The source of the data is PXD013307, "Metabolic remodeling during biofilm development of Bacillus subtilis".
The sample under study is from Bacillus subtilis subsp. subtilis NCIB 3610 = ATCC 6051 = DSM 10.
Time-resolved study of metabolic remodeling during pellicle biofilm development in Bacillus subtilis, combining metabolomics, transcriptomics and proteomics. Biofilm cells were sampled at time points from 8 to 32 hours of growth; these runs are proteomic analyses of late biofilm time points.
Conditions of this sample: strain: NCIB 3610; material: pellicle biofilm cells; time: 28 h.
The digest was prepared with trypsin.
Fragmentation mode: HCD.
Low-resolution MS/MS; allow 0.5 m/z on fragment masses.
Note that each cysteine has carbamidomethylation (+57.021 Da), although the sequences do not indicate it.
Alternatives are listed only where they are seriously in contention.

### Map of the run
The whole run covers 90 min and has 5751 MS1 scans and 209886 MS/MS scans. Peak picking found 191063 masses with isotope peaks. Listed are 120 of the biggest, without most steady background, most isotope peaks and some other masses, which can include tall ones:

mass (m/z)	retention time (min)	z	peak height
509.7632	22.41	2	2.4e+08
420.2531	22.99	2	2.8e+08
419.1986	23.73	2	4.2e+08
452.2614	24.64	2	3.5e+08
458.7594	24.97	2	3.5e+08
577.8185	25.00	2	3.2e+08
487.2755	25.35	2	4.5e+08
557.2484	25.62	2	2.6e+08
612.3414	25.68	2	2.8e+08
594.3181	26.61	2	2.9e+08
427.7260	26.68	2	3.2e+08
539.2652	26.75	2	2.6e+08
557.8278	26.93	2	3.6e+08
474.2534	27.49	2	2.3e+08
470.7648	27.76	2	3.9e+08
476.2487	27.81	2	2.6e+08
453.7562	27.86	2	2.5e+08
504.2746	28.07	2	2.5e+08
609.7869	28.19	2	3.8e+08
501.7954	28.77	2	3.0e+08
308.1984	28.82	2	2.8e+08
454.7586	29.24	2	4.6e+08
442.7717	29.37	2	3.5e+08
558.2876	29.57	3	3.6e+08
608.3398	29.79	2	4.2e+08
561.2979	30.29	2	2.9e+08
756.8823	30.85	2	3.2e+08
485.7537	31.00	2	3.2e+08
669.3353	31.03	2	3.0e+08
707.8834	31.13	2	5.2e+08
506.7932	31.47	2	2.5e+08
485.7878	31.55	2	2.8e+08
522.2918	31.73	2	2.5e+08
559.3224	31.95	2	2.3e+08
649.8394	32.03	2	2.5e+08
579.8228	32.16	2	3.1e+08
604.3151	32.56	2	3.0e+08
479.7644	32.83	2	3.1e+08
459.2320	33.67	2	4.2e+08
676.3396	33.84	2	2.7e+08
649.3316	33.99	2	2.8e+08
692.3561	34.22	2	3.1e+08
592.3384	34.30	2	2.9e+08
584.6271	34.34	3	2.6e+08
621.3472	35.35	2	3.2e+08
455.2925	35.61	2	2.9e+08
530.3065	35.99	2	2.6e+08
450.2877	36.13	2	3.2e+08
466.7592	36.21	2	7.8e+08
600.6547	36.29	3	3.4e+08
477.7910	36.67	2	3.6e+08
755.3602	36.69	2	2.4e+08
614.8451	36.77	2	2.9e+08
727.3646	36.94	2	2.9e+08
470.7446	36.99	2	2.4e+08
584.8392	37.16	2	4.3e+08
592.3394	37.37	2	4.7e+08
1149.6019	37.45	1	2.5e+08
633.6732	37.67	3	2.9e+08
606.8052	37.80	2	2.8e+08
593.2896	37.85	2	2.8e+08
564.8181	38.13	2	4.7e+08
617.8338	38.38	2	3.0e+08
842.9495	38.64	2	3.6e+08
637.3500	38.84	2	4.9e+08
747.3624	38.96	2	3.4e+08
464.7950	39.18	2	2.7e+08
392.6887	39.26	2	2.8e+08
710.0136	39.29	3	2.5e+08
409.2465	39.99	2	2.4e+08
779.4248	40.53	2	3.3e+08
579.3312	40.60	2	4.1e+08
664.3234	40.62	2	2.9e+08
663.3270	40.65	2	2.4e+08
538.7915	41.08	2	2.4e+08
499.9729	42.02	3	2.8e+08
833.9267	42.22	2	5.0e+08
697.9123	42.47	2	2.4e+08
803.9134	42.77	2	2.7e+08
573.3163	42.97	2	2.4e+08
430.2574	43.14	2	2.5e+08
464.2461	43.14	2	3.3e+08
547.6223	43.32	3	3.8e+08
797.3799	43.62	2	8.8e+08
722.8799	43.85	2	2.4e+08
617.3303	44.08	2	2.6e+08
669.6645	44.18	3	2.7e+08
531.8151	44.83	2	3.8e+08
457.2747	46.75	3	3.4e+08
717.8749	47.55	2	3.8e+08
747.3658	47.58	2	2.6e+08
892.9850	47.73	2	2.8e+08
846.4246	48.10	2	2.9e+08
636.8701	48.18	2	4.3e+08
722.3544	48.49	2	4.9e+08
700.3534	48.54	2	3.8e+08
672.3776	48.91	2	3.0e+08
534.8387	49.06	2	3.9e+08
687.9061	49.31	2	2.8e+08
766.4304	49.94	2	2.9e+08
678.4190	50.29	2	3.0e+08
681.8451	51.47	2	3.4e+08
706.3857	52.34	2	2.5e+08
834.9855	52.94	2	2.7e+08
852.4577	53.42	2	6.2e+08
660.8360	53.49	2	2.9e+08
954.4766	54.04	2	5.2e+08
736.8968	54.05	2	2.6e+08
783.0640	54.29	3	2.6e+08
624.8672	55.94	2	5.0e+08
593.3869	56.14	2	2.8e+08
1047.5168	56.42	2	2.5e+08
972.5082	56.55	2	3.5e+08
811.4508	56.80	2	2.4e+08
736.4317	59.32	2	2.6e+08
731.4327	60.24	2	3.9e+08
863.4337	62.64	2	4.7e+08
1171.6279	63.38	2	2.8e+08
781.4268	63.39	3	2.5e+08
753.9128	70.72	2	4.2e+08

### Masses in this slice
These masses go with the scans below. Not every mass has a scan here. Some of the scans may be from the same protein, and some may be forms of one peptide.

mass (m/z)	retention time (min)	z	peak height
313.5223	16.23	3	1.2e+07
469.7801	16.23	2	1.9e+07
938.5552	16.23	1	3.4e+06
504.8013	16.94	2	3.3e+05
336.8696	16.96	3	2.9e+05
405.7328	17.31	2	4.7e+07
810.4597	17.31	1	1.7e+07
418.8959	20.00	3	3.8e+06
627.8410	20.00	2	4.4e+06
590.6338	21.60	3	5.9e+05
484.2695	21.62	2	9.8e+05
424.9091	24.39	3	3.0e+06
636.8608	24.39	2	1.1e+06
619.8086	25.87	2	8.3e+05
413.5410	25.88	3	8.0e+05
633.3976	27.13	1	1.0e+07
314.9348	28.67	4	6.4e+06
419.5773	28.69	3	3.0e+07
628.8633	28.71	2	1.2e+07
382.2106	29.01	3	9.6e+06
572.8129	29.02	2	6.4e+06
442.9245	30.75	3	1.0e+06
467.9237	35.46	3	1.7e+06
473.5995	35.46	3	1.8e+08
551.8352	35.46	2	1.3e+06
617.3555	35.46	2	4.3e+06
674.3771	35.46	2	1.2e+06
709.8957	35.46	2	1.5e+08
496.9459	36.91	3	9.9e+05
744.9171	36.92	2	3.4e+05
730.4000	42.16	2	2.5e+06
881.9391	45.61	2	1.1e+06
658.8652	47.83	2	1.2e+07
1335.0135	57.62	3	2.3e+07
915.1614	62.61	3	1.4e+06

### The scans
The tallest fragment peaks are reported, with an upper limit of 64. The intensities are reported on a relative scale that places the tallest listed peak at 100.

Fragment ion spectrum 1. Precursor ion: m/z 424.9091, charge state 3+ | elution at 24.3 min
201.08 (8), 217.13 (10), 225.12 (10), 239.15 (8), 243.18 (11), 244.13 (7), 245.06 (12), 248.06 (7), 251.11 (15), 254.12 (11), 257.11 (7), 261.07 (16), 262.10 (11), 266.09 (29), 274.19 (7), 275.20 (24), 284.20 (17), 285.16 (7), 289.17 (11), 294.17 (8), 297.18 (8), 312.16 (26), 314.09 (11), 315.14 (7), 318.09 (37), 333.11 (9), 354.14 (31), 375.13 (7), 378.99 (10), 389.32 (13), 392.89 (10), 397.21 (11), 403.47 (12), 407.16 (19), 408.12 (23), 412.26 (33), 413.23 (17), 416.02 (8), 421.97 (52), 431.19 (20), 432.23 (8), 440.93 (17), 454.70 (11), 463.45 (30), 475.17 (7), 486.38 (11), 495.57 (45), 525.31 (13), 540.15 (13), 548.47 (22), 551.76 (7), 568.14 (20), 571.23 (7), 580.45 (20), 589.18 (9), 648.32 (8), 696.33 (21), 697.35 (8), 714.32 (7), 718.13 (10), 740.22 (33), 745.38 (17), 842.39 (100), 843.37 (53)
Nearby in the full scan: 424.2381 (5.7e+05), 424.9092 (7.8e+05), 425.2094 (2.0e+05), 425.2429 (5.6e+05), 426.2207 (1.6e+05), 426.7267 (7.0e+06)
Marked peaks: 275.20 -> y2 +KK; 412.26 -> y3 +H; 525.31 -> y4 +I; 745.38 -> y6 +GY; 842.39 -> y7 +P; 421.97 -> y7++; 495.57 -> y8++ +M(+15.99); 551.76 -> y9++ +I; 580.45 -> y10++ +G; 284.20 -> b3 +IGI; 257.11 -> y2-H2O; 431.19 -> b4 or b8++; 843.37 -> y7 isotope
Candidate peptides:
* IGIM(+15.99)PGYIHKK (99%)
Protein: Succinate--CoA ligase [ADP-forming] subunit alpha (sucD, P80865)

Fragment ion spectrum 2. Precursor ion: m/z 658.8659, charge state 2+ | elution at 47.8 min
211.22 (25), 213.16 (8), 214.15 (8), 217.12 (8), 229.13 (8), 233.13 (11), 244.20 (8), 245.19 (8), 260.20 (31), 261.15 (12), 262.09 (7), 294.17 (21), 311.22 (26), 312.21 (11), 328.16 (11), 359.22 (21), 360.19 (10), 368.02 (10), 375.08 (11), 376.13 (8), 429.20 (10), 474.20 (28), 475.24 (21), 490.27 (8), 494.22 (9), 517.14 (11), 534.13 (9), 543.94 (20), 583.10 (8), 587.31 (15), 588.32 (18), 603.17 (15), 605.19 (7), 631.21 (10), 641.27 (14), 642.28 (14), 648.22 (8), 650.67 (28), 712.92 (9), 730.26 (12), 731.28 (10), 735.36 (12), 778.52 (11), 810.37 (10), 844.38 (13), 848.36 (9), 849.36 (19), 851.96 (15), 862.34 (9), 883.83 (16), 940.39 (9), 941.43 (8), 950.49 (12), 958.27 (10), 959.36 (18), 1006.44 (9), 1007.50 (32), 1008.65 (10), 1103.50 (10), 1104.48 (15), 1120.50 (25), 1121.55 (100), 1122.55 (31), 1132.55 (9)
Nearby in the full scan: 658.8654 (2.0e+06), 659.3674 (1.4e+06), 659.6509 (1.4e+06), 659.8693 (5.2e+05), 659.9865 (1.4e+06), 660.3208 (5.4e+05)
Marked peaks: 260.20 -> y2 +LK; 359.22 -> y3 +V; 474.20 -> y4 +D; 587.31 -> y5 +I; 848.36 -> y7 +NF; 1006.44 -> y9 +GT; 1120.50 -> y10 +N; 311.22 -> b3 +PVN; 583.10 -> b6 +GTN; 730.26 -> b7 +F; 1103.50 -> y10-NH3; 294.17 -> b3-NH3; 940.39 -> b9-H2O; 368.02 -> b4 or y6++
Candidate peptides:
* PVNGTNFIDVLK (99%)
Protein: Succinate--CoA ligase [ADP-forming] subunit alpha (sucD, P80865)

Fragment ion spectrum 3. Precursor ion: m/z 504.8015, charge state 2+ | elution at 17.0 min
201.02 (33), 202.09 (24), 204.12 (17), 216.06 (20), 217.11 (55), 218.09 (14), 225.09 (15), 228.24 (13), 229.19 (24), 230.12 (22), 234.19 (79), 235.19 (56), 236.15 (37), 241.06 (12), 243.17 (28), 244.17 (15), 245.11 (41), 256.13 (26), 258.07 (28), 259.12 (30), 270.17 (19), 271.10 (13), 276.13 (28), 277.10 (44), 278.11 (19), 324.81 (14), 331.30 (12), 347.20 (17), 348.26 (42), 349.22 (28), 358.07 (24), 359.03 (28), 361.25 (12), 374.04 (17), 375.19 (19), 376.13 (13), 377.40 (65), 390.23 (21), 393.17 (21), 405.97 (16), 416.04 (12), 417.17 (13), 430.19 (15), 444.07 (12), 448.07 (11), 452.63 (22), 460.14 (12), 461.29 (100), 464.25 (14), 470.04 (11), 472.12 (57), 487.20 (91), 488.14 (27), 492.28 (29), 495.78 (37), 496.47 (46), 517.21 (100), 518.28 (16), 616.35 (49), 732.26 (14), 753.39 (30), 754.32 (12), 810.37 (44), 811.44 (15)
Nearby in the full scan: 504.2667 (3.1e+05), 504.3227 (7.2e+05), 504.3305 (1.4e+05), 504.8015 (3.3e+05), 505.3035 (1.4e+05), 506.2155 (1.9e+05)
Marked peaks: 361.25 -> y3 +VSR; 460.14 -> y4 +V; 517.21 -> y5 +G; 259.12 -> y5++; 616.35 -> y6 +V; 753.39 -> y7 +H; 377.40 -> y7++; 810.37 -> y8 +G; 256.13 -> b2 +K(+70.04)G; 393.17 -> b3 +H; 492.28 -> b4 +V; 375.19 -> b3-H2O; 495.78 -> p-H2O++; 518.28 -> y5 isotope; 754.32 -> y7 isotope; 811.44 -> y8 isotope
Candidate peptides:
* K(+70.04)GHVGVVSR (90%)
Protein: Succinate--CoA ligase [ADP-forming] subunit alpha (sucD, P80865)

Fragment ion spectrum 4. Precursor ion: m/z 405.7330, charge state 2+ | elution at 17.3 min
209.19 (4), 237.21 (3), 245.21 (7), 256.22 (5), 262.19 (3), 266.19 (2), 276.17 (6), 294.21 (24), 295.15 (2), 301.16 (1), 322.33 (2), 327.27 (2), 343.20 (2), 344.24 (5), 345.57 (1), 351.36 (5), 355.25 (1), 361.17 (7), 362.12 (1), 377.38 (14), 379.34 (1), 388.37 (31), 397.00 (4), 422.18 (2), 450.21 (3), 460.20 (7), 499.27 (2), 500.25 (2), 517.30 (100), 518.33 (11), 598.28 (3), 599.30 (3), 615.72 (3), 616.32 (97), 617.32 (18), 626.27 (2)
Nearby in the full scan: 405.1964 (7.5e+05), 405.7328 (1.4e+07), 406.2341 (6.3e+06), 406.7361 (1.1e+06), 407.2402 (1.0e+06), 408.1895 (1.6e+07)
Against scan 3, this peptide measures about 198.14 Da lighter. Recurring here: scan 3's y3, y4, y5, y6 and y7++. Moved by the same mass: that scan's b4 to 294.21 (b3 here).
Marked peaks: 262.19 -> y2 +SR; 361.17 -> y3 +V; 460.20 -> y4 +V; 517.30 -> y5 +G; 616.32 -> y6 +V; 377.38 -> y7++ +H; 294.21 -> b3 +GHV; 351.36 -> b4 +G; 450.21 -> b5 +V; 245.21 -> y2-NH3; 344.24 -> y3-NH3; 499.27 -> y5-H2O; 598.28 -> y6-H2O; 276.17 -> b3-H2O; 266.19 -> a3; 362.12 -> y3 isotope; 518.33 -> y5 isotope; 617.32 -> y6 isotope
Candidate peptides:
* GHVGVVSR (99%)
Protein: Succinate--CoA ligase [ADP-forming] subunit alpha (sucD, P80865)

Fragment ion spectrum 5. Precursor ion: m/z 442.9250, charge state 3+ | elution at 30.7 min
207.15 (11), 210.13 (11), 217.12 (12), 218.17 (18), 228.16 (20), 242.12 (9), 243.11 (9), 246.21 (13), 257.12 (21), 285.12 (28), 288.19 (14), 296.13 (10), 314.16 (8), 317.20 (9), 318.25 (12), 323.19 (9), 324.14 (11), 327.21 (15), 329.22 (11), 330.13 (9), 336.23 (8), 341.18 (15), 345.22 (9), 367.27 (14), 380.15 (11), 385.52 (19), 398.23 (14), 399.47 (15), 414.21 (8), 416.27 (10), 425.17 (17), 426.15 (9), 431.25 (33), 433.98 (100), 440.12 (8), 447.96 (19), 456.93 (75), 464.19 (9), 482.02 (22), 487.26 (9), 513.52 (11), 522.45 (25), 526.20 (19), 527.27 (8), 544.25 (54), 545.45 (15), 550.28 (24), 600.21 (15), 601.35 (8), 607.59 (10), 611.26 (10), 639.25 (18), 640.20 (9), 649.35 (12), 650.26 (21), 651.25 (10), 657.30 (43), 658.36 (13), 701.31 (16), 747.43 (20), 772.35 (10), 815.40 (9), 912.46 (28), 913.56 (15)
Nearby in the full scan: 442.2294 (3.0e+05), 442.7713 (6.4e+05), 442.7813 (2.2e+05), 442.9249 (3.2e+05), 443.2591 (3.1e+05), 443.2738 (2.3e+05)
Marked peaks: 345.22 -> y2 +K(+70.04)K; 815.40 -> y6; 912.46 -> y7 +P; 456.93 -> y7++; 522.45 -> y8++ +M; 607.59 -> y10++ +GI; 285.12 -> b6++; 327.21 -> y2-H2O; 414.21 -> b8-H2O++; 913.56 -> y7 isotope
Candidate peptides:
* IGIMPGYIHK(+70.04)K (80%)
* IGIMPGYIHKK(+70.04) (10%)
Protein: Succinate--CoA ligase [ADP-forming] subunit alpha (sucD, P80865)

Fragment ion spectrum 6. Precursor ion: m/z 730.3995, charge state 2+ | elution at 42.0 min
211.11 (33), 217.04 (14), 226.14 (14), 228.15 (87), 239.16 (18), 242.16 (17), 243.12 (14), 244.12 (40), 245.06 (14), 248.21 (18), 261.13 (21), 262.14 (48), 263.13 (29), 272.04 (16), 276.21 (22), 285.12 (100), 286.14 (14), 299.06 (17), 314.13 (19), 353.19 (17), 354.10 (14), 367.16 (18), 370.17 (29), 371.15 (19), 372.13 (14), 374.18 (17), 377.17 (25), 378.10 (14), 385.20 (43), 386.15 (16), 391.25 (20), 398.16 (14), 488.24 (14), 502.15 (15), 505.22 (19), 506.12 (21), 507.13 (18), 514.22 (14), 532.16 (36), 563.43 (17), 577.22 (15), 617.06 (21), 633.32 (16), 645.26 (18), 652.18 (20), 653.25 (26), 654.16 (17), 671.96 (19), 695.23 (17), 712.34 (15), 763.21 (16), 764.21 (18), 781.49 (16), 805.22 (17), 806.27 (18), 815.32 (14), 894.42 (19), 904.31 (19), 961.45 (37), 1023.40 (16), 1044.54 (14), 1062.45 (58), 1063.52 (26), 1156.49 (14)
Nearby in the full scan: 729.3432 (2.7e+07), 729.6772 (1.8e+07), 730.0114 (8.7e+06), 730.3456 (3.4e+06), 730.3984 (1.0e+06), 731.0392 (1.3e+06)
Marked peaks: 248.21 -> y2 +TK; 385.20 -> y3 +H; 532.16 -> y4 +F; 645.26 -> y5 +L; 904.31 -> y8 +STA; 961.45 -> y9 +G; 1062.45 -> y10 +T; 617.06 -> y12++ +GI; 228.15 -> b2 +VQ; 285.12 -> b3 +G; 398.16 -> b4 +I; 815.32 -> b9; 367.16 -> y3-H2O; 514.22 -> y4-H2O; 1044.54 -> y10-H2O; 211.11 -> b2-NH3; 370.17 -> a4; 386.15 -> y3 isotope; 1063.52 -> y10 isotope
Candidate peptides:
* VQGITGSTALFHTK (99%)
Protein: Succinate--CoA ligase [ADP-forming] subunit alpha (sucD, P80865)

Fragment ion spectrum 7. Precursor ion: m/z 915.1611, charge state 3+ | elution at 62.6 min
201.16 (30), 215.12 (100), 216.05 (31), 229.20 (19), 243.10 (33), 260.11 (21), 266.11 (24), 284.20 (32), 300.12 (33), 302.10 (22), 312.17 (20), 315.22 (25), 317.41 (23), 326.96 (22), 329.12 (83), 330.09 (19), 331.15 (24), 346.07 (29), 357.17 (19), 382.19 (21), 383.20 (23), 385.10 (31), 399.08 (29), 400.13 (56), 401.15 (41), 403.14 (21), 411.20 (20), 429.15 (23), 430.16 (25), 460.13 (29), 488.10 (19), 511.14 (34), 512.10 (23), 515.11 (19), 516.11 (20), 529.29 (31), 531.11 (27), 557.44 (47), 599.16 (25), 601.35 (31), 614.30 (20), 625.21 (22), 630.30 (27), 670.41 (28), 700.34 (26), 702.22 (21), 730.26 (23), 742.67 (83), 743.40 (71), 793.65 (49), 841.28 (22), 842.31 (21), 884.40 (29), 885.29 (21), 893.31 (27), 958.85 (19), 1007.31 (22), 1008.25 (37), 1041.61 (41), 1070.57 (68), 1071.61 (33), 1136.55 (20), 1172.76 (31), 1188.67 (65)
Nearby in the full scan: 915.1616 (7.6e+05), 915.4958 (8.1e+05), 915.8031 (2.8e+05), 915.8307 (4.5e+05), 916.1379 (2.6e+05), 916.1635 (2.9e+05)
Marked peaks: 260.11 -> y2 +LK; 557.44 -> y4 +K(+70.04)V; 670.41 -> y5 +I; 1070.57 -> y9; 601.35 -> y10++ +M; 742.67 -> y13++ +PSV; 793.65 -> y14++ +T; 529.29 -> y14+++; 893.31 -> y16++ +AE; 1172.76 -> y21++; 215.12 -> b2 +TL; 329.12 -> b3 +N; 400.13 -> b4 +A; 730.26 -> b7 +CGI; 630.30 -> b12++; 312.17 -> b3-NH3; 382.19 -> b4-H2O; 599.16 -> b6-H2O; 841.28 -> b8-H2O; 884.40 -> y16-H2O++ or y7; 1071.61 -> y9 isotope
Candidate peptides:
* TLNACGIEVAETPSVMGETLIK(+70.04)VLK (60%)
* TLNACGIEVAETPSVMGETLIKVLK(+70.04) (5%)
Protein: Succinate--CoA ligase [ADP-forming] subunit alpha (sucD, P80865), if the peptide is right

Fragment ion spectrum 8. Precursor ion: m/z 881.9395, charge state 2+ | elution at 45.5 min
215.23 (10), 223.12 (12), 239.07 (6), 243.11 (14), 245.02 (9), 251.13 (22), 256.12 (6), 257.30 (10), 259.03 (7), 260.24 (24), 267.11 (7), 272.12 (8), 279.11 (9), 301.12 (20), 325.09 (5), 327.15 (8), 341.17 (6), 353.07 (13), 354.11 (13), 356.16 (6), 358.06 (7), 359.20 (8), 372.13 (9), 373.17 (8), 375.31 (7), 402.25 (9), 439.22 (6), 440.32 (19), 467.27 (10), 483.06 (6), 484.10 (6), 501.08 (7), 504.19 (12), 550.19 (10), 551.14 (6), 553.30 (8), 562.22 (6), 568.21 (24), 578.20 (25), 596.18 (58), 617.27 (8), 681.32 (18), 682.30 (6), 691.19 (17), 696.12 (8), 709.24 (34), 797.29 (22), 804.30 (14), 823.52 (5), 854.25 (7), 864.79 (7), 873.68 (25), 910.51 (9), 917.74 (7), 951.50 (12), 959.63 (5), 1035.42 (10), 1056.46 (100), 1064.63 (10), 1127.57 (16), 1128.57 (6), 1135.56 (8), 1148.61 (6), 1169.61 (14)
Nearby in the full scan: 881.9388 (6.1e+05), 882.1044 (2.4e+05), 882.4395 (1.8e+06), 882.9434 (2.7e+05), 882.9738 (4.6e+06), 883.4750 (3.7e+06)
Marked peaks: 301.12 -> y3 +PGK; 402.25 -> y4 +T; 259.03 -> b2 +(-17.03)-QM(+15.99); 372.13 -> b3 +L; 1148.61 -> b10; 483.06 -> b4-H2O; 484.10 -> b4-NH3; 804.30 -> b7-H2O
Candidate peptides:
* (-17.03)-QM(+15.99)LEYGTNIVGGVTPGK (90%)
Protein: Succinate--CoA ligase [ADP-forming] subunit alpha (sucD, P80865)

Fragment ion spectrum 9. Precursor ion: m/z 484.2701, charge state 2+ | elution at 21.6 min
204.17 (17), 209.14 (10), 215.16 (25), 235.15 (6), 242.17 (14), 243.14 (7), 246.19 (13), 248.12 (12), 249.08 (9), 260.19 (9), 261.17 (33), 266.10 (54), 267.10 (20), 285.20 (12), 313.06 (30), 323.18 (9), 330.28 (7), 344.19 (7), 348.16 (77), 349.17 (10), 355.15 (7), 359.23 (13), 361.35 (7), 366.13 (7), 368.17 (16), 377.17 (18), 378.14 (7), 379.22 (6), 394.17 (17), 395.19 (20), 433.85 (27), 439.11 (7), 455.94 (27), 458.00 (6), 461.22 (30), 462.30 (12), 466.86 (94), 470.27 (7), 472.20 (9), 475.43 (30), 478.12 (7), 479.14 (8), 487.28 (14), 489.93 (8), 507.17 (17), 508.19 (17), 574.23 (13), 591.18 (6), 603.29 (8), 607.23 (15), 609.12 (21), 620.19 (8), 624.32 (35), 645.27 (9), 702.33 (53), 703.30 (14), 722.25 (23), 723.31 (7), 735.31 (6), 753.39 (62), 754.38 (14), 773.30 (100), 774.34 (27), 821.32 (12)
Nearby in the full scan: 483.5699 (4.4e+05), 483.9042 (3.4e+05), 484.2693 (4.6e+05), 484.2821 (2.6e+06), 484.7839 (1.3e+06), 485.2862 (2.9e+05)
Marked peaks: 204.17 -> y2 +GK; 261.17 -> y3 +G; 348.16 -> y4 +S; 461.22 -> y5 +I; 574.23 -> y6 +I; 645.27 -> y7 +A; 702.33 -> y8 +G; 773.30 -> y9 +A; 455.94 -> y10++ +H; 266.10 -> b3 +GHA; 394.17 -> b5 +GA; 507.17 -> b6 +I; 620.19 -> b7 +I; 821.32 -> b10 +SGG; 248.12 -> b3-H2O; 603.29 -> b7-NH3; 366.13 -> a5; 323.18 -> b4 or y7++; 475.43 -> p-H2O++; 462.30 -> y5 isotope; 703.30 -> y8 isotope; 774.34 -> y9 isotope
Candidate peptides:
* GHAGAIISGGK (99%)
Protein: Succinate--CoA ligase [ADP-forming] subunit alpha (sucD, P80865)

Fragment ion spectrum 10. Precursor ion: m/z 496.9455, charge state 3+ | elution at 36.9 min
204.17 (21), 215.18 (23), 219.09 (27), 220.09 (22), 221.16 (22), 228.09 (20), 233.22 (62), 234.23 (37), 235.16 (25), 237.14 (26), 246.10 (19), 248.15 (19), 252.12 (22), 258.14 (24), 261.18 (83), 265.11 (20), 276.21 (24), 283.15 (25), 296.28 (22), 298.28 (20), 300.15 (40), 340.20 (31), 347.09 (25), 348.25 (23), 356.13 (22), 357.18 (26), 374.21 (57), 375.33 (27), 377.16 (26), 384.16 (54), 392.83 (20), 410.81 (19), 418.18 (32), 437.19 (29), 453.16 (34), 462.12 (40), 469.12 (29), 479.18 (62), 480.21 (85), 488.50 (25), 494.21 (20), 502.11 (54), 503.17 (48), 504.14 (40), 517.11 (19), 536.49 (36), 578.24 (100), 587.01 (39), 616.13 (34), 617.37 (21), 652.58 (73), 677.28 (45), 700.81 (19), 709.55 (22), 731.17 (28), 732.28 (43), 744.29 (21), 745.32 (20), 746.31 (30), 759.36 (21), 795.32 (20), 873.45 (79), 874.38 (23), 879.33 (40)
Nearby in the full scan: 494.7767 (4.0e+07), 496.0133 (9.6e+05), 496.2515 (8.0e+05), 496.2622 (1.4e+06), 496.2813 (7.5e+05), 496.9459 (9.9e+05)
Marked peaks: 204.17 -> y2 +GK; 261.18 -> y3 +G; 374.21 -> y4 +I; 578.24 -> y6 +GF; 677.28 -> y7 +V; 873.45 -> y9 +PV; 437.19 -> y9++; 536.49 -> y10++ +K(+70.04); 587.01 -> y11++ +T; 652.58 -> y12++ +M; 709.55 -> y13++ +N; 418.18 -> b4; 616.13 -> b5 +K(+70.04); 356.13 -> y4-H2O; 357.18 -> b6++ or y4-NH3; 874.38 -> y9 isotope
Candidate peptides:
* ANMTK(+70.04)PVVGFIGGK (90%)
Protein: Succinate--CoA ligase [ADP-forming] subunit alpha (sucD, P80865)

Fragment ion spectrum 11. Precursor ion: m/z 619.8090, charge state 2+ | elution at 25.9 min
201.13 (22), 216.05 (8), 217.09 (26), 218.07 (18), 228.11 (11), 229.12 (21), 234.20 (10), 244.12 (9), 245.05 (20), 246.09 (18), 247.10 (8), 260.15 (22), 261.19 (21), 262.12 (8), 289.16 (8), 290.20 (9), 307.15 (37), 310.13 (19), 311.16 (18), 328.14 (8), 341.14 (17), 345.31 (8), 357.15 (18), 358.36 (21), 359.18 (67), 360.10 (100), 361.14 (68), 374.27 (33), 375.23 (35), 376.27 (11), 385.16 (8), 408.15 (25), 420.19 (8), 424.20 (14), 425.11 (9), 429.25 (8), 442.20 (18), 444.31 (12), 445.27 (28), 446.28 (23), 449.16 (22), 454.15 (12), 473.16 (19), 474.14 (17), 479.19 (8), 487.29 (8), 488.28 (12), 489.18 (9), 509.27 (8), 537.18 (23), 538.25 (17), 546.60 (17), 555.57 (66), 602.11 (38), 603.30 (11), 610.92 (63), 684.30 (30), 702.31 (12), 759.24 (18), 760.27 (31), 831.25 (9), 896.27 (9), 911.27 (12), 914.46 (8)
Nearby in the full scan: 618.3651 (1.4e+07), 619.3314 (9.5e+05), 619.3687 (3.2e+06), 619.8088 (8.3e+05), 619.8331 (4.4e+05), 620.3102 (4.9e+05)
Marked peaks: 307.15 -> y2 +CK; 408.15 -> y3 +T; 537.18 -> y4 +E; 684.30 -> y5 +F; 555.57 -> y8++ +K(+70.04)NL; 328.14 -> b2 +EK(+70.04); 442.20 -> b3 +N; 702.31 -> b5 +LF; 289.16 -> y2-H2O; 310.13 -> b2-H2O; 424.20 -> b3-H2O; 914.46 -> b7-H2O; 610.92 -> p-H2O++
Candidate peptides:
* EK(+70.04)NLFETCK (85%)
Protein: Succinate--CoA ligase [ADP-forming] subunit alpha (sucD, P80865)

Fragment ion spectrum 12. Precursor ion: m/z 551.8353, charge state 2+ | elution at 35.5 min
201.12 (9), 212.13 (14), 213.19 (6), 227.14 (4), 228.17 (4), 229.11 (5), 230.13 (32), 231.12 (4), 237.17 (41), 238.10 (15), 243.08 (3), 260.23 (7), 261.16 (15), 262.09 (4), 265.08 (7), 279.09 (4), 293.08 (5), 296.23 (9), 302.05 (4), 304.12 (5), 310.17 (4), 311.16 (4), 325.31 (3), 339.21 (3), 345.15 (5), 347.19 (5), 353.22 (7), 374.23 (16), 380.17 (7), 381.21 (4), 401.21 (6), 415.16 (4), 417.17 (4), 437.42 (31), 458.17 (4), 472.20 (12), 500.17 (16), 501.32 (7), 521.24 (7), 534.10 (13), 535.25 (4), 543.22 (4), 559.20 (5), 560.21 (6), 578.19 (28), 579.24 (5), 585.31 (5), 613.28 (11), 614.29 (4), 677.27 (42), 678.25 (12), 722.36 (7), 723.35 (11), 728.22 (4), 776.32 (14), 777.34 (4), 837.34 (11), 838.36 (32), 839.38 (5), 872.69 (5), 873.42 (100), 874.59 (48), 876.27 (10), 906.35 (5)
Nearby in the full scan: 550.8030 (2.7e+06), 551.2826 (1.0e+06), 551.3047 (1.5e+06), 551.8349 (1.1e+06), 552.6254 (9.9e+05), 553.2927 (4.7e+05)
Relative to scan 10, the neutral mass is about 386.16 Da lighter. Recurring here: scan 10's y3, y4, y6, y7, y9 and y9++. Shifted by that mass: that scan's b5 to 230.13 (b2 here).
Marked peaks: 261.16 -> y3 +GGK; 374.23 -> y4 +I; 521.24 -> y5 +F; 578.19 -> y6 +G; 677.27 -> y7 +V; 776.32 -> y8 +V; 873.42 -> y9 +P; 437.42 -> y9++; 230.13 -> b2 +TK; 243.08 -> y3-H2O; 212.13 -> b2-H2O; 310.17 -> b3-NH3; 579.24 -> y6 isotope; 678.25 -> y7 isotope; 777.34 -> y8 isotope; 874.59 -> y9 isotope
Candidate peptides:
* TKPVVGFIGGK (99%)
Protein: Succinate--CoA ligase [ADP-forming] subunit alpha (sucD, P80865)

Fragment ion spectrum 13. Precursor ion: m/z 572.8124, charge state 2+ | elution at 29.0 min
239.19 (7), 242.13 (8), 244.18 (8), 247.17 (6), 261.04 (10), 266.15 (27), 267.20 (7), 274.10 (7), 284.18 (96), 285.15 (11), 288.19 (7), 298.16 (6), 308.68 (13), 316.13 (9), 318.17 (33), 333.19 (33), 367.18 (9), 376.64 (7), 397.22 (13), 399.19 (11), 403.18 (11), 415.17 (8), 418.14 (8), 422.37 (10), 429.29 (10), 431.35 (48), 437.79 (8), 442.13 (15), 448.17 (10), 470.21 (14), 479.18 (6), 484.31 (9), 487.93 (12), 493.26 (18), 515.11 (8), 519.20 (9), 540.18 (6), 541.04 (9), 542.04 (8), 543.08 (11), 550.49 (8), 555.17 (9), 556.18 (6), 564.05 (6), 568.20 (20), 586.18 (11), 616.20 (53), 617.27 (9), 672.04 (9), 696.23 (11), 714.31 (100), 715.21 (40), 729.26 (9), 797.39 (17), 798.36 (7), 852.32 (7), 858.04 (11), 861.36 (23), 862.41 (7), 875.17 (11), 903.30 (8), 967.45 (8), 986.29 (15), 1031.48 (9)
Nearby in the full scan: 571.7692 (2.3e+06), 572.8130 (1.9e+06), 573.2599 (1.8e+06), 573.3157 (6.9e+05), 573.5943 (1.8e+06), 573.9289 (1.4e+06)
Against scan 1, this peptide measures about 128.10 Da lighter. Shifted by that mass, divided by the ion's charge: scan 1's y4 to 397.22 (y3 here), y6 to 617.27 (y5 here), y7 to 714.31 (y6 here), y8++ to 431.35 (y7++ here), y9++ to 487.93 (y8++ here).
Marked peaks: 397.22 -> y3 +IHK; 617.27 -> y5 +GY; 714.31 -> y6 +P; 861.36 -> y7 +M(+15.99); 431.35 -> y7++; 487.93 -> y8++ +I; 1031.48 -> y9 +G; 403.18 -> a4; 266.15 -> b3-H2O or y2-H2O; 284.18 -> y2 or b3; 715.21 -> y6 isotope; 862.41 -> y7 isotope
Candidate peptides:
* IGIM(+15.99)PGYIHK (99%)
Protein: Succinate--CoA ligase [ADP-forming] subunit alpha (sucD, P80865)

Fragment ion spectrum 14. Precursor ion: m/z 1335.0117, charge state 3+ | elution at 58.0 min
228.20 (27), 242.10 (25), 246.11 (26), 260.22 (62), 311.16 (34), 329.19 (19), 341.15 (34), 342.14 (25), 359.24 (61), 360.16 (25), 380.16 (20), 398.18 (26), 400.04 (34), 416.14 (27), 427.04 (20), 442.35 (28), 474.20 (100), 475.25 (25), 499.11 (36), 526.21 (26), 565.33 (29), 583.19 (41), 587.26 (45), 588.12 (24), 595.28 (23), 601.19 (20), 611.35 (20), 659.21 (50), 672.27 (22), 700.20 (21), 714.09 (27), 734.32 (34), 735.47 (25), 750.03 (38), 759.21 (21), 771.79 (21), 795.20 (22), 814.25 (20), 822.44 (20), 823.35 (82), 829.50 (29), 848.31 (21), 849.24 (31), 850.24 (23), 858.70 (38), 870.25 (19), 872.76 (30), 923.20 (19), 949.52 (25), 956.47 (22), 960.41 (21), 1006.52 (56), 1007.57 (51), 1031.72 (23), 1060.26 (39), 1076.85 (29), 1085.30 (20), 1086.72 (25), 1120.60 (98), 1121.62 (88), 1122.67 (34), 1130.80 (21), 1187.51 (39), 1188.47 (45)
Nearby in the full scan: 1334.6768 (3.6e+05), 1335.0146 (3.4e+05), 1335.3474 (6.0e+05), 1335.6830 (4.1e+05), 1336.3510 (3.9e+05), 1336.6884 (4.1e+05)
Marked peaks: 260.22 -> y2 +LK; 359.24 -> y3 +V; 474.20 -> y4 +D; 587.26 -> y5 +I; 734.32 -> y6 +F; 848.31 -> y7 +N; 949.52 -> y8 +T; 1006.52 -> y9 +G; 1120.60 -> y10 +N; 246.11 -> b3 +SGT; 823.35 -> b8; 1187.51 -> b11 +VHQ; 595.28 -> a6; 341.15 -> b4-H2O or y3-H2O; 475.25 -> y4 isotope; 1121.62 -> y10 isotope
Candidate peptides:
* SGTLTYEAVHQLSEAGVGQSTAVGIGGDPVNGTNFIDVLK via the M+1 peak (70%)
* SGTLTYEAVHQLSEAGVGQSTAVGIGGDPVN(+0.98)GTNFIDVLK (15%)
Protein: Succinate--CoA ligase [ADP-forming] subunit alpha (sucD, P80865)

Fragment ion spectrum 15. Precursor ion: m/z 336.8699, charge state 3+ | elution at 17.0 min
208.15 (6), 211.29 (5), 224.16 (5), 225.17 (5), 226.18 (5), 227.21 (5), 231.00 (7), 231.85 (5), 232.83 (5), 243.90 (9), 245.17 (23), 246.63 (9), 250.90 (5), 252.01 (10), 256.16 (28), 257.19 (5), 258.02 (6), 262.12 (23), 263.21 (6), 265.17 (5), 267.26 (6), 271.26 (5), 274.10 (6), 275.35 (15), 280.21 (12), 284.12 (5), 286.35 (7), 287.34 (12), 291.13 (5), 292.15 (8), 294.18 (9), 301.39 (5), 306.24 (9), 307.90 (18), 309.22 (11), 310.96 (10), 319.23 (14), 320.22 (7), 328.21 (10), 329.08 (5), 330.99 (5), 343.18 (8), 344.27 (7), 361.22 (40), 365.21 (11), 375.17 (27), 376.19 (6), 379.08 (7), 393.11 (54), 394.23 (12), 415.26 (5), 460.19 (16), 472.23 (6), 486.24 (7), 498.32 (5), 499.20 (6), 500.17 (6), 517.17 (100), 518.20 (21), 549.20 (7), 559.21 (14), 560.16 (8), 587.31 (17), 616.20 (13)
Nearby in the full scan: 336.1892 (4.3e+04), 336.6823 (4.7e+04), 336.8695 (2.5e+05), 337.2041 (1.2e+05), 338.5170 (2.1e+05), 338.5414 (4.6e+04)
Same neutral mass as scan 3, at another charge and at about the same time. The peaks in common include scan 3's b2, b3, y3, y4, y5 and y6.
Marked peaks: 262.12 -> y2 +SR; 361.22 -> y3 +V; 460.19 -> y4 +V; 517.17 -> y5 +G; 616.20 -> y6 +V; 252.01 -> y7+++ +H; 256.16 -> b2 +K(+70.04)G; 393.11 -> b3 +H; 246.63 -> b4++ +V; 549.20 -> b5 +G; 275.35 -> b5++; 375.17 -> b3-H2O; 365.21 -> a3 or b7-H2O++; 394.23 -> b3 isotope; 518.20 -> y5 isotope
Candidate peptides:
* K(+70.04)GHVGVVSR (90%)
Protein: Succinate--CoA ligase [ADP-forming] subunit alpha (sucD, P80865)

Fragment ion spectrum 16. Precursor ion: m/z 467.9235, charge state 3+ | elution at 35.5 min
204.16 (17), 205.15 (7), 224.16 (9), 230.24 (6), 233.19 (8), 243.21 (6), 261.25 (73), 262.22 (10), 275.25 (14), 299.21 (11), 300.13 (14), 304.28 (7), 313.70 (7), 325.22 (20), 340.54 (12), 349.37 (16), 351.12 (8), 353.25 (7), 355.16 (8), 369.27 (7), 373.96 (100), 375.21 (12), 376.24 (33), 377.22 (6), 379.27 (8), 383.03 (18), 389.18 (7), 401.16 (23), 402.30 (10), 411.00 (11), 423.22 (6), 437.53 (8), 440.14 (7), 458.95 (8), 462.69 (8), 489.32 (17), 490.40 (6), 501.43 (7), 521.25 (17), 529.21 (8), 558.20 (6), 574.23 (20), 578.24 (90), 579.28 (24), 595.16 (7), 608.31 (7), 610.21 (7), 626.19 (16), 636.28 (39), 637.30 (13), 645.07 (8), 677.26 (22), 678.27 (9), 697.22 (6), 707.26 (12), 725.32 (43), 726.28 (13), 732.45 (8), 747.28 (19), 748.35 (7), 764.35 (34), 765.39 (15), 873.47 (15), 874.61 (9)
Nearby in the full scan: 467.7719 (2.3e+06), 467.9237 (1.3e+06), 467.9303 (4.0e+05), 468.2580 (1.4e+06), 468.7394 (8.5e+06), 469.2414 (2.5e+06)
Relative to scan 10, this peptide measures about 87.07 Da lighter. The peaks in common include that scan's y2, y3, y4, y6, y7, y9 and y9++. Shifted by that mass: that scan's b5 to 529.21.
Marked peaks: 204.16 -> y2 +GK; 261.25 -> y3 +G; 373.96 -> y4 +I; 521.25 -> y5 +F; 578.24 -> y6 +G; 677.26 -> y7 +V; 873.47 -> y9 +PV; 437.53 -> y9++; 501.43 -> y10++ +K; 300.13 -> b3 +AN(-17.03)M; 401.16 -> b4 +T; 529.21 -> b5 +K; 626.19 -> b6 +P; 313.70 -> b6++; 725.32 -> b7 +V; 383.03 -> b4-H2O; 707.26 -> b7-H2O; 579.28 -> y6 isotope; 678.27 -> y7 isotope; 726.28 -> b7 isotope; 874.61 -> y9 isotope
Candidate peptides:
* AN(-17.03)MTKPVVGFIGGK (70%)
Protein: Succinate--CoA ligase [ADP-forming] subunit alpha (sucD, P80865), if the peptide is right

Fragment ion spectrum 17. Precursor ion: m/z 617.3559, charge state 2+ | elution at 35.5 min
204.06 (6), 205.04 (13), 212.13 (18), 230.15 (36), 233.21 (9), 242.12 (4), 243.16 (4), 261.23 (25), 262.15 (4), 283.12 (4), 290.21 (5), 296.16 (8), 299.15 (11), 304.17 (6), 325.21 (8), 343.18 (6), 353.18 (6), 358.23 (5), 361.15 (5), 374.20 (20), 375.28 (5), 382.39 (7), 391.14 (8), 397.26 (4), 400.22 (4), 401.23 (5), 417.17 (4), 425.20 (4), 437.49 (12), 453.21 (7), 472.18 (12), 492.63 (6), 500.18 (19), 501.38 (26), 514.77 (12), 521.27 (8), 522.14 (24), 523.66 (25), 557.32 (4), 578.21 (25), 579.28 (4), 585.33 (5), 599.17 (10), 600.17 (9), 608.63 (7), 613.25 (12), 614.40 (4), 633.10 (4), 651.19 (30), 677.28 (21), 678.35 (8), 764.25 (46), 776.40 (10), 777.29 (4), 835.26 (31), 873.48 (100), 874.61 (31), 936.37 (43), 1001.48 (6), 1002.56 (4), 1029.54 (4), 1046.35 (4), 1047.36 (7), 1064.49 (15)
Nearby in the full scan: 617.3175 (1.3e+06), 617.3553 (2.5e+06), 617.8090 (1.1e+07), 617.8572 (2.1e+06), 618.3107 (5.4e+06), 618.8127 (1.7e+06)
Relative to scan 12, this peptide measures about 131.04 Da heavier. The two peak together, so the shorter may have broken off the longer in the ion source. The peaks in common include scan 12's y3, y4, y5, y6, y7, y8, y9 and y9++. Shifted by that mass: scan 12's b2 to 361.15 (b3 here).
Marked peaks: 204.06 -> y2 +GK; 261.23 -> y3 +G; 374.20 -> y4 +I; 521.27 -> y5 +F; 578.21 -> y6 +G; 677.28 -> y7 +V; 776.40 -> y8 +V; 873.48 -> y9 +P; 437.49 -> y9++; 1001.48 -> y10 +K; 501.38 -> y10++; 233.21 -> b2 +MT; 361.15 -> b3 +K; 557.32 -> b5 +PV; 243.16 -> y3-H2O; 343.18 -> b3-H2O; 205.04 -> a2; 375.28 -> y4 isotope; 579.28 -> y6 isotope; 678.35 -> y7 isotope; 777.29 -> y8 isotope; 874.61 -> y9 isotope
Candidate peptides:
* MTKPVVGFIGGK (99%)
Protein: Succinate--CoA ligase [ADP-forming] subunit alpha (sucD, P80865)

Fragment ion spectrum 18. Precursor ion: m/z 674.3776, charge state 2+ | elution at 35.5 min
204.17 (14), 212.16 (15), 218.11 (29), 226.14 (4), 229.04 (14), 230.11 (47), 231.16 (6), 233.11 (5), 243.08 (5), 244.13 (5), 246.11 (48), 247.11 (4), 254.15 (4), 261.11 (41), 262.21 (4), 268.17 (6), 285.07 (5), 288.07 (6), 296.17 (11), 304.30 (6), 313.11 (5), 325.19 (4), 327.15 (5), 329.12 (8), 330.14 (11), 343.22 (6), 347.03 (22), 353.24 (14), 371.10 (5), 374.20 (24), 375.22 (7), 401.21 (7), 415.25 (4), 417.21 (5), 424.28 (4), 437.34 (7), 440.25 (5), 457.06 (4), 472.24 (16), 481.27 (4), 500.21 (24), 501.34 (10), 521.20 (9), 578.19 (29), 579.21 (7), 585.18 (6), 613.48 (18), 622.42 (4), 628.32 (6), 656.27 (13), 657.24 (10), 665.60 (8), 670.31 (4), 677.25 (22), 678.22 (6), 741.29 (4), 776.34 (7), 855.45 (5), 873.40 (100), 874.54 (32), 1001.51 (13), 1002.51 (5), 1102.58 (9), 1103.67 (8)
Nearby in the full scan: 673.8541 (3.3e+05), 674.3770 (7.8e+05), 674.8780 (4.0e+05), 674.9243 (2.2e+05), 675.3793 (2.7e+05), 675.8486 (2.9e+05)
Against scan 17, this peptide measures about 114.04 Da heavier. The two peak together, so the shorter may have broken off the longer in the ion source. Shared peaks include scan 17's y4, y5, y6, y7, y8, y9, y9++ and y10. Shifted by that mass: scan 17's b2 to 347.03 (b3 here).
Marked peaks: 204.17 -> y2 +GK; 261.11 -> y3 +G; 374.20 -> y4 +I; 521.20 -> y5 +F; 578.19 -> y6 +G; 677.25 -> y7 +V; 776.34 -> y8 +V; 873.40 -> y9 +P; 437.34 -> y9++; 1001.51 -> y10 +K; 1102.58 -> y11 +T; 246.11 -> b2 +NM; 347.03 -> b3 +T; 243.08 -> y3-H2O; 244.13 -> y3-NH3; 855.45 -> y9-H2O; 229.04 -> b2-NH3; 329.12 -> b3-H2O; 457.06 -> b4-H2O; 218.11 -> a2; 665.60 -> p-H2O++; 375.22 -> y4 isotope; 579.21 -> y6 isotope; 678.22 -> y7 isotope; 874.54 -> y9 isotope; 1002.51 -> y10 isotope; 1103.67 -> y11 isotope
Candidate peptides:
* NMTKPVVGFIGGK (99%)
Protein: Succinate--CoA ligase [ADP-forming] subunit alpha (sucD, P80865)

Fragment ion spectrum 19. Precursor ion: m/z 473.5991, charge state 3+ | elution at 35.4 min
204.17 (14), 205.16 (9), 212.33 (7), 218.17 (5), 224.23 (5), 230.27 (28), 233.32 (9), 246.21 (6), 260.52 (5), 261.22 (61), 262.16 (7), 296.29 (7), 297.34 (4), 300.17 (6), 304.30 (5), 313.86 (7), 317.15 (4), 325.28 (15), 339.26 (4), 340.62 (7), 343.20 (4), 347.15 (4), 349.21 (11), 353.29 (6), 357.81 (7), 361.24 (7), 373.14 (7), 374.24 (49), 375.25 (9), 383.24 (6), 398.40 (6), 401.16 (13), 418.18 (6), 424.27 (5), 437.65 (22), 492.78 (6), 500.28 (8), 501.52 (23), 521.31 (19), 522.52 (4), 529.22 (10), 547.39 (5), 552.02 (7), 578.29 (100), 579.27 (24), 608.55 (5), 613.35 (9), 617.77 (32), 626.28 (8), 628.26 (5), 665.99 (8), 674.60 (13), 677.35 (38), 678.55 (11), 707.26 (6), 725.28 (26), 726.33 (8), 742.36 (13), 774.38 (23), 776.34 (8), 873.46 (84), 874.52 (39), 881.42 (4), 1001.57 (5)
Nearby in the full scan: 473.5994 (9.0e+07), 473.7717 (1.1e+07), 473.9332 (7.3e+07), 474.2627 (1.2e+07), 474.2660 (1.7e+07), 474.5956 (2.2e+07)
Relative to scan 10, the neutral mass is about 70.04 Da lighter. The peaks in common include that scan's b4, y2, y3, y4, y6, y7, y9 and y9++. Moved by the same mass, divided by the ion's charge: that scan's y10++ to 501.52, y11++ to 552.02, y12++ to 617.77, y13++ to 674.60.
Marked peaks: 204.17 -> y2 +GK; 261.22 -> y3 +G; 374.24 -> y4 +I; 521.31 -> y5 +F; 578.29 -> y6 +G; 677.35 -> y7 +V; 339.26 -> y7++; 873.46 -> y9 +PV; 437.65 -> y9++; 1001.57 -> y10 +K; 501.52 -> y10++; 552.02 -> y11++ +T; 617.77 -> y12++ +M; 674.60 -> y13++ +N; 317.15 -> b3 +ANM; 418.18 -> b4 +T; 742.36 -> b7 +KPV; 300.17 -> b3-NH3; 401.16 -> b4-NH3; 529.22 -> b5-NH3; 626.28 -> b6-NH3; 881.42 -> b9-NH3; 375.25 -> y4 isotope; 579.27 -> y6 isotope; 678.55 -> y7 isotope; 874.52 -> y9 isotope
Candidate peptides:
* ANMTKPVVGFIGGK (99%)
Protein: Succinate--CoA ligase [ADP-forming] subunit alpha (sucD, P80865)

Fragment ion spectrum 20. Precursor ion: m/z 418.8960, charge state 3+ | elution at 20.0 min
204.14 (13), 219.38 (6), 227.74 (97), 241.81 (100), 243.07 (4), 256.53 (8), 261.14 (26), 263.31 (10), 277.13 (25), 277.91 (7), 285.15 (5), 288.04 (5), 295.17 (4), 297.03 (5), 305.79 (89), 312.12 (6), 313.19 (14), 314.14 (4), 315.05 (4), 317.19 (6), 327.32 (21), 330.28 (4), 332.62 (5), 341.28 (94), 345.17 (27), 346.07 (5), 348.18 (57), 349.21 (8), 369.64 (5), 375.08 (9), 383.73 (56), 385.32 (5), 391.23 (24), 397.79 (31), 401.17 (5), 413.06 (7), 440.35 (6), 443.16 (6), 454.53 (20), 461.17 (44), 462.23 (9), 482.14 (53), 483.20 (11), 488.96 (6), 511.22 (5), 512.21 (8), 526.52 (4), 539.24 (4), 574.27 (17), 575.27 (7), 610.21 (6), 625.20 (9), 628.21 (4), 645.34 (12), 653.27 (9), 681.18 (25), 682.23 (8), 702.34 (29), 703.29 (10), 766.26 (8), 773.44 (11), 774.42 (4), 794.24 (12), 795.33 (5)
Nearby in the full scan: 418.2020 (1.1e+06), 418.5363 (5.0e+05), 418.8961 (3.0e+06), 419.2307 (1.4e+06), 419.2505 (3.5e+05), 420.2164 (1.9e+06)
Compared with scan 9, this peptide measures about 287.14 Da heavier. Recurring here: scan 9's y2, y3, y4, y5, y6, y7, y8 and y9. Shifted by that mass: that scan's b5 to 681.18 (b7 here), b6 to 794.24 (b8 here).
Marked peaks: 204.14 -> y2 +GK; 261.14 -> y3 +G; 348.18 -> y4 +S; 461.17 -> y5 +I; 574.27 -> y6 +I; 645.34 -> y7 +A; 702.34 -> y8 +G; 773.44 -> y9 +A; 288.04 -> b2 +RM; 345.17 -> b3 +G; 482.14 -> b4 +H; 241.81 -> b4++; 277.13 -> b5++ +A; 610.21 -> b6 +G; 305.79 -> b6++; 681.18 -> b7 +A; 341.28 -> b7++; 227.74 -> b7+++; 794.24 -> b8 +I; 397.79 -> b8++; 454.53 -> b9++ +I; 243.07 -> y3-H2O; 443.16 -> y5-H2O; 462.23 -> y5 isotope; 483.20 -> b4 isotope; 575.27 -> y6 isotope; 682.23 -> b7 isotope; 703.29 -> y8 isotope; 774.42 -> y9 isotope; 795.33 -> b8 isotope
Candidate peptides:
* RMGHAGAIISGGK (99%)
Protein: Succinate--CoA ligase [ADP-forming] subunit alpha (sucD, P80865)

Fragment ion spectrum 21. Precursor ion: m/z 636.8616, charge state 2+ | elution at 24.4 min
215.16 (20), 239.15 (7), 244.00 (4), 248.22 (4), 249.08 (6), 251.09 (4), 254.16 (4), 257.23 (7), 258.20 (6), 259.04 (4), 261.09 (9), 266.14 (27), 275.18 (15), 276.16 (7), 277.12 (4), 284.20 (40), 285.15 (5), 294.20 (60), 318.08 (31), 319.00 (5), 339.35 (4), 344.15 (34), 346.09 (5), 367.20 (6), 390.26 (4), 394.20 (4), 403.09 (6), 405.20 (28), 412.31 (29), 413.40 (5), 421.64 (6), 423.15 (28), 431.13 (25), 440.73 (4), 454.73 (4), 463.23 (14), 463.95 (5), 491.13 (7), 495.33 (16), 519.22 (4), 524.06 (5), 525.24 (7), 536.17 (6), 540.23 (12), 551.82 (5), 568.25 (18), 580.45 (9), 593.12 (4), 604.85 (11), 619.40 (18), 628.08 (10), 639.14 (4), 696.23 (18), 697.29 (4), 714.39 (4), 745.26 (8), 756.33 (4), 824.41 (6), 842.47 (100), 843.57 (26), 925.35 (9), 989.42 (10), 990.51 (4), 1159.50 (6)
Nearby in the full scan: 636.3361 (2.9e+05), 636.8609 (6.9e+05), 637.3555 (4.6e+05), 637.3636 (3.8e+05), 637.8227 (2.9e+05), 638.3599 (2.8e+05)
Same neutral mass as scan 1, at another charge and at about the same time. Shared peaks include scan 1's b3, y2, y3, y4, y7, y8++, y9++ and y10++.
Marked peaks: 275.18 -> y2 +KK; 412.31 -> y3 +H; 525.24 -> y4 +I; 842.47 -> y7 +PGY; 989.42 -> y8 +M(+15.99); 495.33 -> y8++; 551.82 -> y9++ +I; 580.45 -> y10++ +G; 284.20 -> b3 +IGI; 431.13 -> b4 +M(+15.99); 257.23 -> y2-H2O; 394.20 -> y3-H2O; 824.41 -> y7-H2O; 266.14 -> b3-H2O; 628.08 -> p-H2O++; 413.40 -> y3 isotope; 843.57 -> y7 isotope; 990.51 -> y8 isotope
Candidate peptides:
* IGIM(+15.99)PGYIHKK (99%)
Protein: Succinate--CoA ligase [ADP-forming] subunit alpha (sucD, P80865)

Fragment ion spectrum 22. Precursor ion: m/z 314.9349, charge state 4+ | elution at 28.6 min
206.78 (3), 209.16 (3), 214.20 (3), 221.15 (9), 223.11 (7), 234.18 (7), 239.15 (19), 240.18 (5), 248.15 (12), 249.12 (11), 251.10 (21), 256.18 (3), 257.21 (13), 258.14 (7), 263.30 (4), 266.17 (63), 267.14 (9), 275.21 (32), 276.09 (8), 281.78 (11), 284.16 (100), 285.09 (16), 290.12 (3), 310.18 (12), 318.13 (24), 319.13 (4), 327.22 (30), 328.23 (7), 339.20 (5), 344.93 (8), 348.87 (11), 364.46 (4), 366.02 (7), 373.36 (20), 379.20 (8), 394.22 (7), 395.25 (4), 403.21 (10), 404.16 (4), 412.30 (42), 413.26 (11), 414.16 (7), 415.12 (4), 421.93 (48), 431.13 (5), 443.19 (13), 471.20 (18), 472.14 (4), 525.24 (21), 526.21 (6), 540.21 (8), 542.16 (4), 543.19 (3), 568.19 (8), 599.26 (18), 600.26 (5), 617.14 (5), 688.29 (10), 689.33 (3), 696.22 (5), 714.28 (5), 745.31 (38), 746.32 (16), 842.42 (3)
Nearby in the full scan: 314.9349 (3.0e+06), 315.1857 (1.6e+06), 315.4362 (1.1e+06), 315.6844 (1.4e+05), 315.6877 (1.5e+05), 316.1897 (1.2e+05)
Relative to scan 1, this peptide measures about 15.99 Da lighter. Shared peaks include scan 1's b3, y2, y3, y4, y6, y7 and y7++.
Marked peaks: 275.21 -> y2 +KK; 412.30 -> y3 +H; 525.24 -> y4 +I; 688.29 -> y5 +Y; 344.93 -> y5++; 745.31 -> y6 +G; 373.36 -> y6++; 842.42 -> y7 +P; 421.93 -> y7++; 281.78 -> y7+++; 284.16 -> b3 +IGI; 394.22 -> y3-H2O; 266.17 -> b3-H2O; 256.18 -> a3; 413.26 -> y3 isotope; 526.21 -> y4 isotope; 689.33 -> y5 isotope; 746.32 -> y6 isotope
Candidate peptides:
* IGIMPGYIHKK (99%)
Protein: Succinate--CoA ligase [ADP-forming] subunit alpha (sucD, P80865)

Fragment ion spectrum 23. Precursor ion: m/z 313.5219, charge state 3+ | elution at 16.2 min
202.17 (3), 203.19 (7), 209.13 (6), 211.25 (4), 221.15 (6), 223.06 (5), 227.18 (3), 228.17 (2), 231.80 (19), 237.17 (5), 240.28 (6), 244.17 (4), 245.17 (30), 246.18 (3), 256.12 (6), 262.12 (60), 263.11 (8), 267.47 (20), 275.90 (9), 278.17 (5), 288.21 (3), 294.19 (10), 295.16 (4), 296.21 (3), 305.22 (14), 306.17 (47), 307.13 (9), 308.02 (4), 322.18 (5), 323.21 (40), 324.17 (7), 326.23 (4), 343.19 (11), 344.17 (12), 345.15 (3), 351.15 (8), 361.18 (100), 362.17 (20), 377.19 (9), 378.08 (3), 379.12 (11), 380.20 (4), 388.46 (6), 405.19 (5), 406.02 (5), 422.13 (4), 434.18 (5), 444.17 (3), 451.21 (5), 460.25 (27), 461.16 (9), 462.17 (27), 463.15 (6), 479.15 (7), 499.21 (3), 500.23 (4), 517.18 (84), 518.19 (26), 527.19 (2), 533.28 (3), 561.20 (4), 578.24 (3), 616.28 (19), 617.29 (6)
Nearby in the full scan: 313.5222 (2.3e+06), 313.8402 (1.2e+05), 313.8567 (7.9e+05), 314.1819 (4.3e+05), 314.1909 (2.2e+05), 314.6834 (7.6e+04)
Compared with scan 15, the neutral mass is about 70.04 Da lighter. Recurring here: scan 15's y2, y3, y4, y5 and y6. Shifted by that mass: scan 15's b3 to 323.21, b5 to 479.15.
Marked peaks: 262.12 -> y2 +SR; 361.18 -> y3 +V; 460.25 -> y4 +V; 517.18 -> y5 +G; 616.28 -> y6 +V; 377.19 -> y7++ +H; 323.21 -> b3 +KGH; 422.13 -> b4 +V; 479.15 -> b5 +G; 578.24 -> b6 +V; 343.19 -> y3-H2O; 344.17 -> y3-NH3; 305.22 -> b3-H2O; 306.17 -> b3-NH3; 362.17 -> y3 isotope; 461.16 -> y4 isotope; 518.19 -> y5 isotope; 617.29 -> y6 isotope
Candidate peptides:
* KGHVGVVSR (99%)
Protein: Succinate--CoA ligase [ADP-forming] subunit alpha (sucD, P80865)

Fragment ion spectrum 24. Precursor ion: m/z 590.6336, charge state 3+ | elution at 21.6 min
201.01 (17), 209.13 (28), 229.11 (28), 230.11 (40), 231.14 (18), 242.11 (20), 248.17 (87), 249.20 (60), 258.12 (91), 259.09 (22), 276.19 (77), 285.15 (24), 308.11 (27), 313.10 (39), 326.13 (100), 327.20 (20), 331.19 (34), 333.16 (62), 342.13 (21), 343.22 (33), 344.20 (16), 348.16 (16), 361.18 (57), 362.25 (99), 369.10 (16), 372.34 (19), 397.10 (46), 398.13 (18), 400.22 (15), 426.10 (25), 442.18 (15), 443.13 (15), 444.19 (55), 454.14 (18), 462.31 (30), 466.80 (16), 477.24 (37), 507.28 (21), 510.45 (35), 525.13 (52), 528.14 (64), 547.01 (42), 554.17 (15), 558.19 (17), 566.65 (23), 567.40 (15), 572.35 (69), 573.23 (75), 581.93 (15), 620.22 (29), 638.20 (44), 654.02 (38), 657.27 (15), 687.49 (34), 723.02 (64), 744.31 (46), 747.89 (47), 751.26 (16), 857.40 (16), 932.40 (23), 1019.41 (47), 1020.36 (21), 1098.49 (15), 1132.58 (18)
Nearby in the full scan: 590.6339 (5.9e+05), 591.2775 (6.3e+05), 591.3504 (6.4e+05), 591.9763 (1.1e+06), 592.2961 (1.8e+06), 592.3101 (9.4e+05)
Marked peaks: 276.19 -> y2 +EK; 462.31 -> y4 +AD; 620.22 -> y6 +GT; 932.40 -> y9 +GGK(+70.04); 466.80 -> y9++; 1019.41 -> y10 +S; 510.45 -> y10++; 1132.58 -> y11 +I; 687.49 -> y14++ +GAI; 723.02 -> y15++ +A; 528.14 -> y16+++ +H; 547.01 -> y17+++ +G; 326.13 -> b3 +MGH; 397.10 -> b4 +A; 454.14 -> b5 +G; 525.13 -> b6 +A; 638.20 -> b7 +I; 751.26 -> b8 +I; 747.89 -> b16++; 857.40 -> y8-H2O; 308.11 -> b3-H2O; 369.10 -> a4; 426.10 -> a5; 566.65 -> y11++ or b12-H2O++; 1020.36 -> y10 isotope
Candidate peptides:
* MGHAGAIISGGK(+70.04)GTADEK (50%)
Protein: Succinate--CoA ligase [ADP-forming] subunit alpha (sucD, P80865), if the peptide is right

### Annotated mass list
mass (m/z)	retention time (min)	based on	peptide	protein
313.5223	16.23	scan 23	KGHVGVVSR	sucD
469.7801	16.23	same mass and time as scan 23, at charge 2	KGHVGVVSR	sucD
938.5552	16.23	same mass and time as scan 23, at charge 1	KGHVGVVSR	sucD
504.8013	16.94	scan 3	K(+70.04)GHVGVVSR	sucD
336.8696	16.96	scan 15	K(+70.04)GHVGVVSR	sucD
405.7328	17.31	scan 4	GHVGVVSR	sucD
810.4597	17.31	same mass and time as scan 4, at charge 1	GHVGVVSR	sucD
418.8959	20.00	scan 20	RMGHAGAIISGGK	sucD
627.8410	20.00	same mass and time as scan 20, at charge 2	RMGHAGAIISGGK	sucD
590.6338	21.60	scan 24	MGHAGAIISGGK(+70.04)GTADEK (uncertain)	sucD, if the peptide is right
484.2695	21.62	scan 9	GHAGAIISGGK	sucD
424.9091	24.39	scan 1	IGIM(+15.99)PGYIHKK	sucD
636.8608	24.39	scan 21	IGIM(+15.99)PGYIHKK	sucD
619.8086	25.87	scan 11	EK(+70.04)NLFETCK	sucD
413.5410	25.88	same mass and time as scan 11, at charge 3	EK(+70.04)NLFETCK	sucD
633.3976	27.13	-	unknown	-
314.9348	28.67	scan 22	IGIMPGYIHKK	sucD
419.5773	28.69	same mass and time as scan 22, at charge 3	IGIMPGYIHKK	sucD
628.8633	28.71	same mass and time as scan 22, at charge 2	IGIMPGYIHKK	sucD
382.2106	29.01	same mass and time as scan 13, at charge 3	IGIM(+15.99)PGYIHK	sucD
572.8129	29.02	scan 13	IGIM(+15.99)PGYIHK	sucD
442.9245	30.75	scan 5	IGIMPGYIHK(+70.04)K (site uncertain)	sucD
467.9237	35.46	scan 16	AN(-17.03)MTKPVVGFIGGK (uncertain)	sucD, if the peptide is right
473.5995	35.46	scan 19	ANMTKPVVGFIGGK	sucD
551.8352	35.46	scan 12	TKPVVGFIGGK	sucD
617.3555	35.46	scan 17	MTKPVVGFIGGK	sucD
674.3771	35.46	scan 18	NMTKPVVGFIGGK	sucD
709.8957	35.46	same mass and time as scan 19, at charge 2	ANMTKPVVGFIGGK	sucD
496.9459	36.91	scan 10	ANMTK(+70.04)PVVGFIGGK	sucD
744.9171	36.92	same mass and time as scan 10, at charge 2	ANMTK(+70.04)PVVGFIGGK	sucD
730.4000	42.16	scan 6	VQGITGSTALFHTK	sucD
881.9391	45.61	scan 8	(-17.03)-QM(+15.99)LEYGTNIVGGVTPGK	sucD
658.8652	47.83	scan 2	PVNGTNFIDVLK	sucD
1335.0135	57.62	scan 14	SGTLTYEAVHQLSEAGVGQSTAVGIGGDPVNGTNFIDVLK via the M+1 peak (modification uncertain)	sucD
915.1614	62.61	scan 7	TLNACGIEVAETPSVMGETLIK(+70.04)VLK (uncertain)	sucD, if the peptide is right

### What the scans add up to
- Scans 1, 2, 3, 4, 5, 6, 8, 9, 10, 11, 12, 13, 14, 15, 17, 18, 19, 20, 21, 22 and 23: 15 peptides of Succinate--CoA ligase [ADP-forming] subunit alpha (sucD, P80865). These scans cover residues 13-43, 135-193, 224-237, 244-256 and 290-298 of its 300 residues. Scans 7, 16 and 24 may belong here too.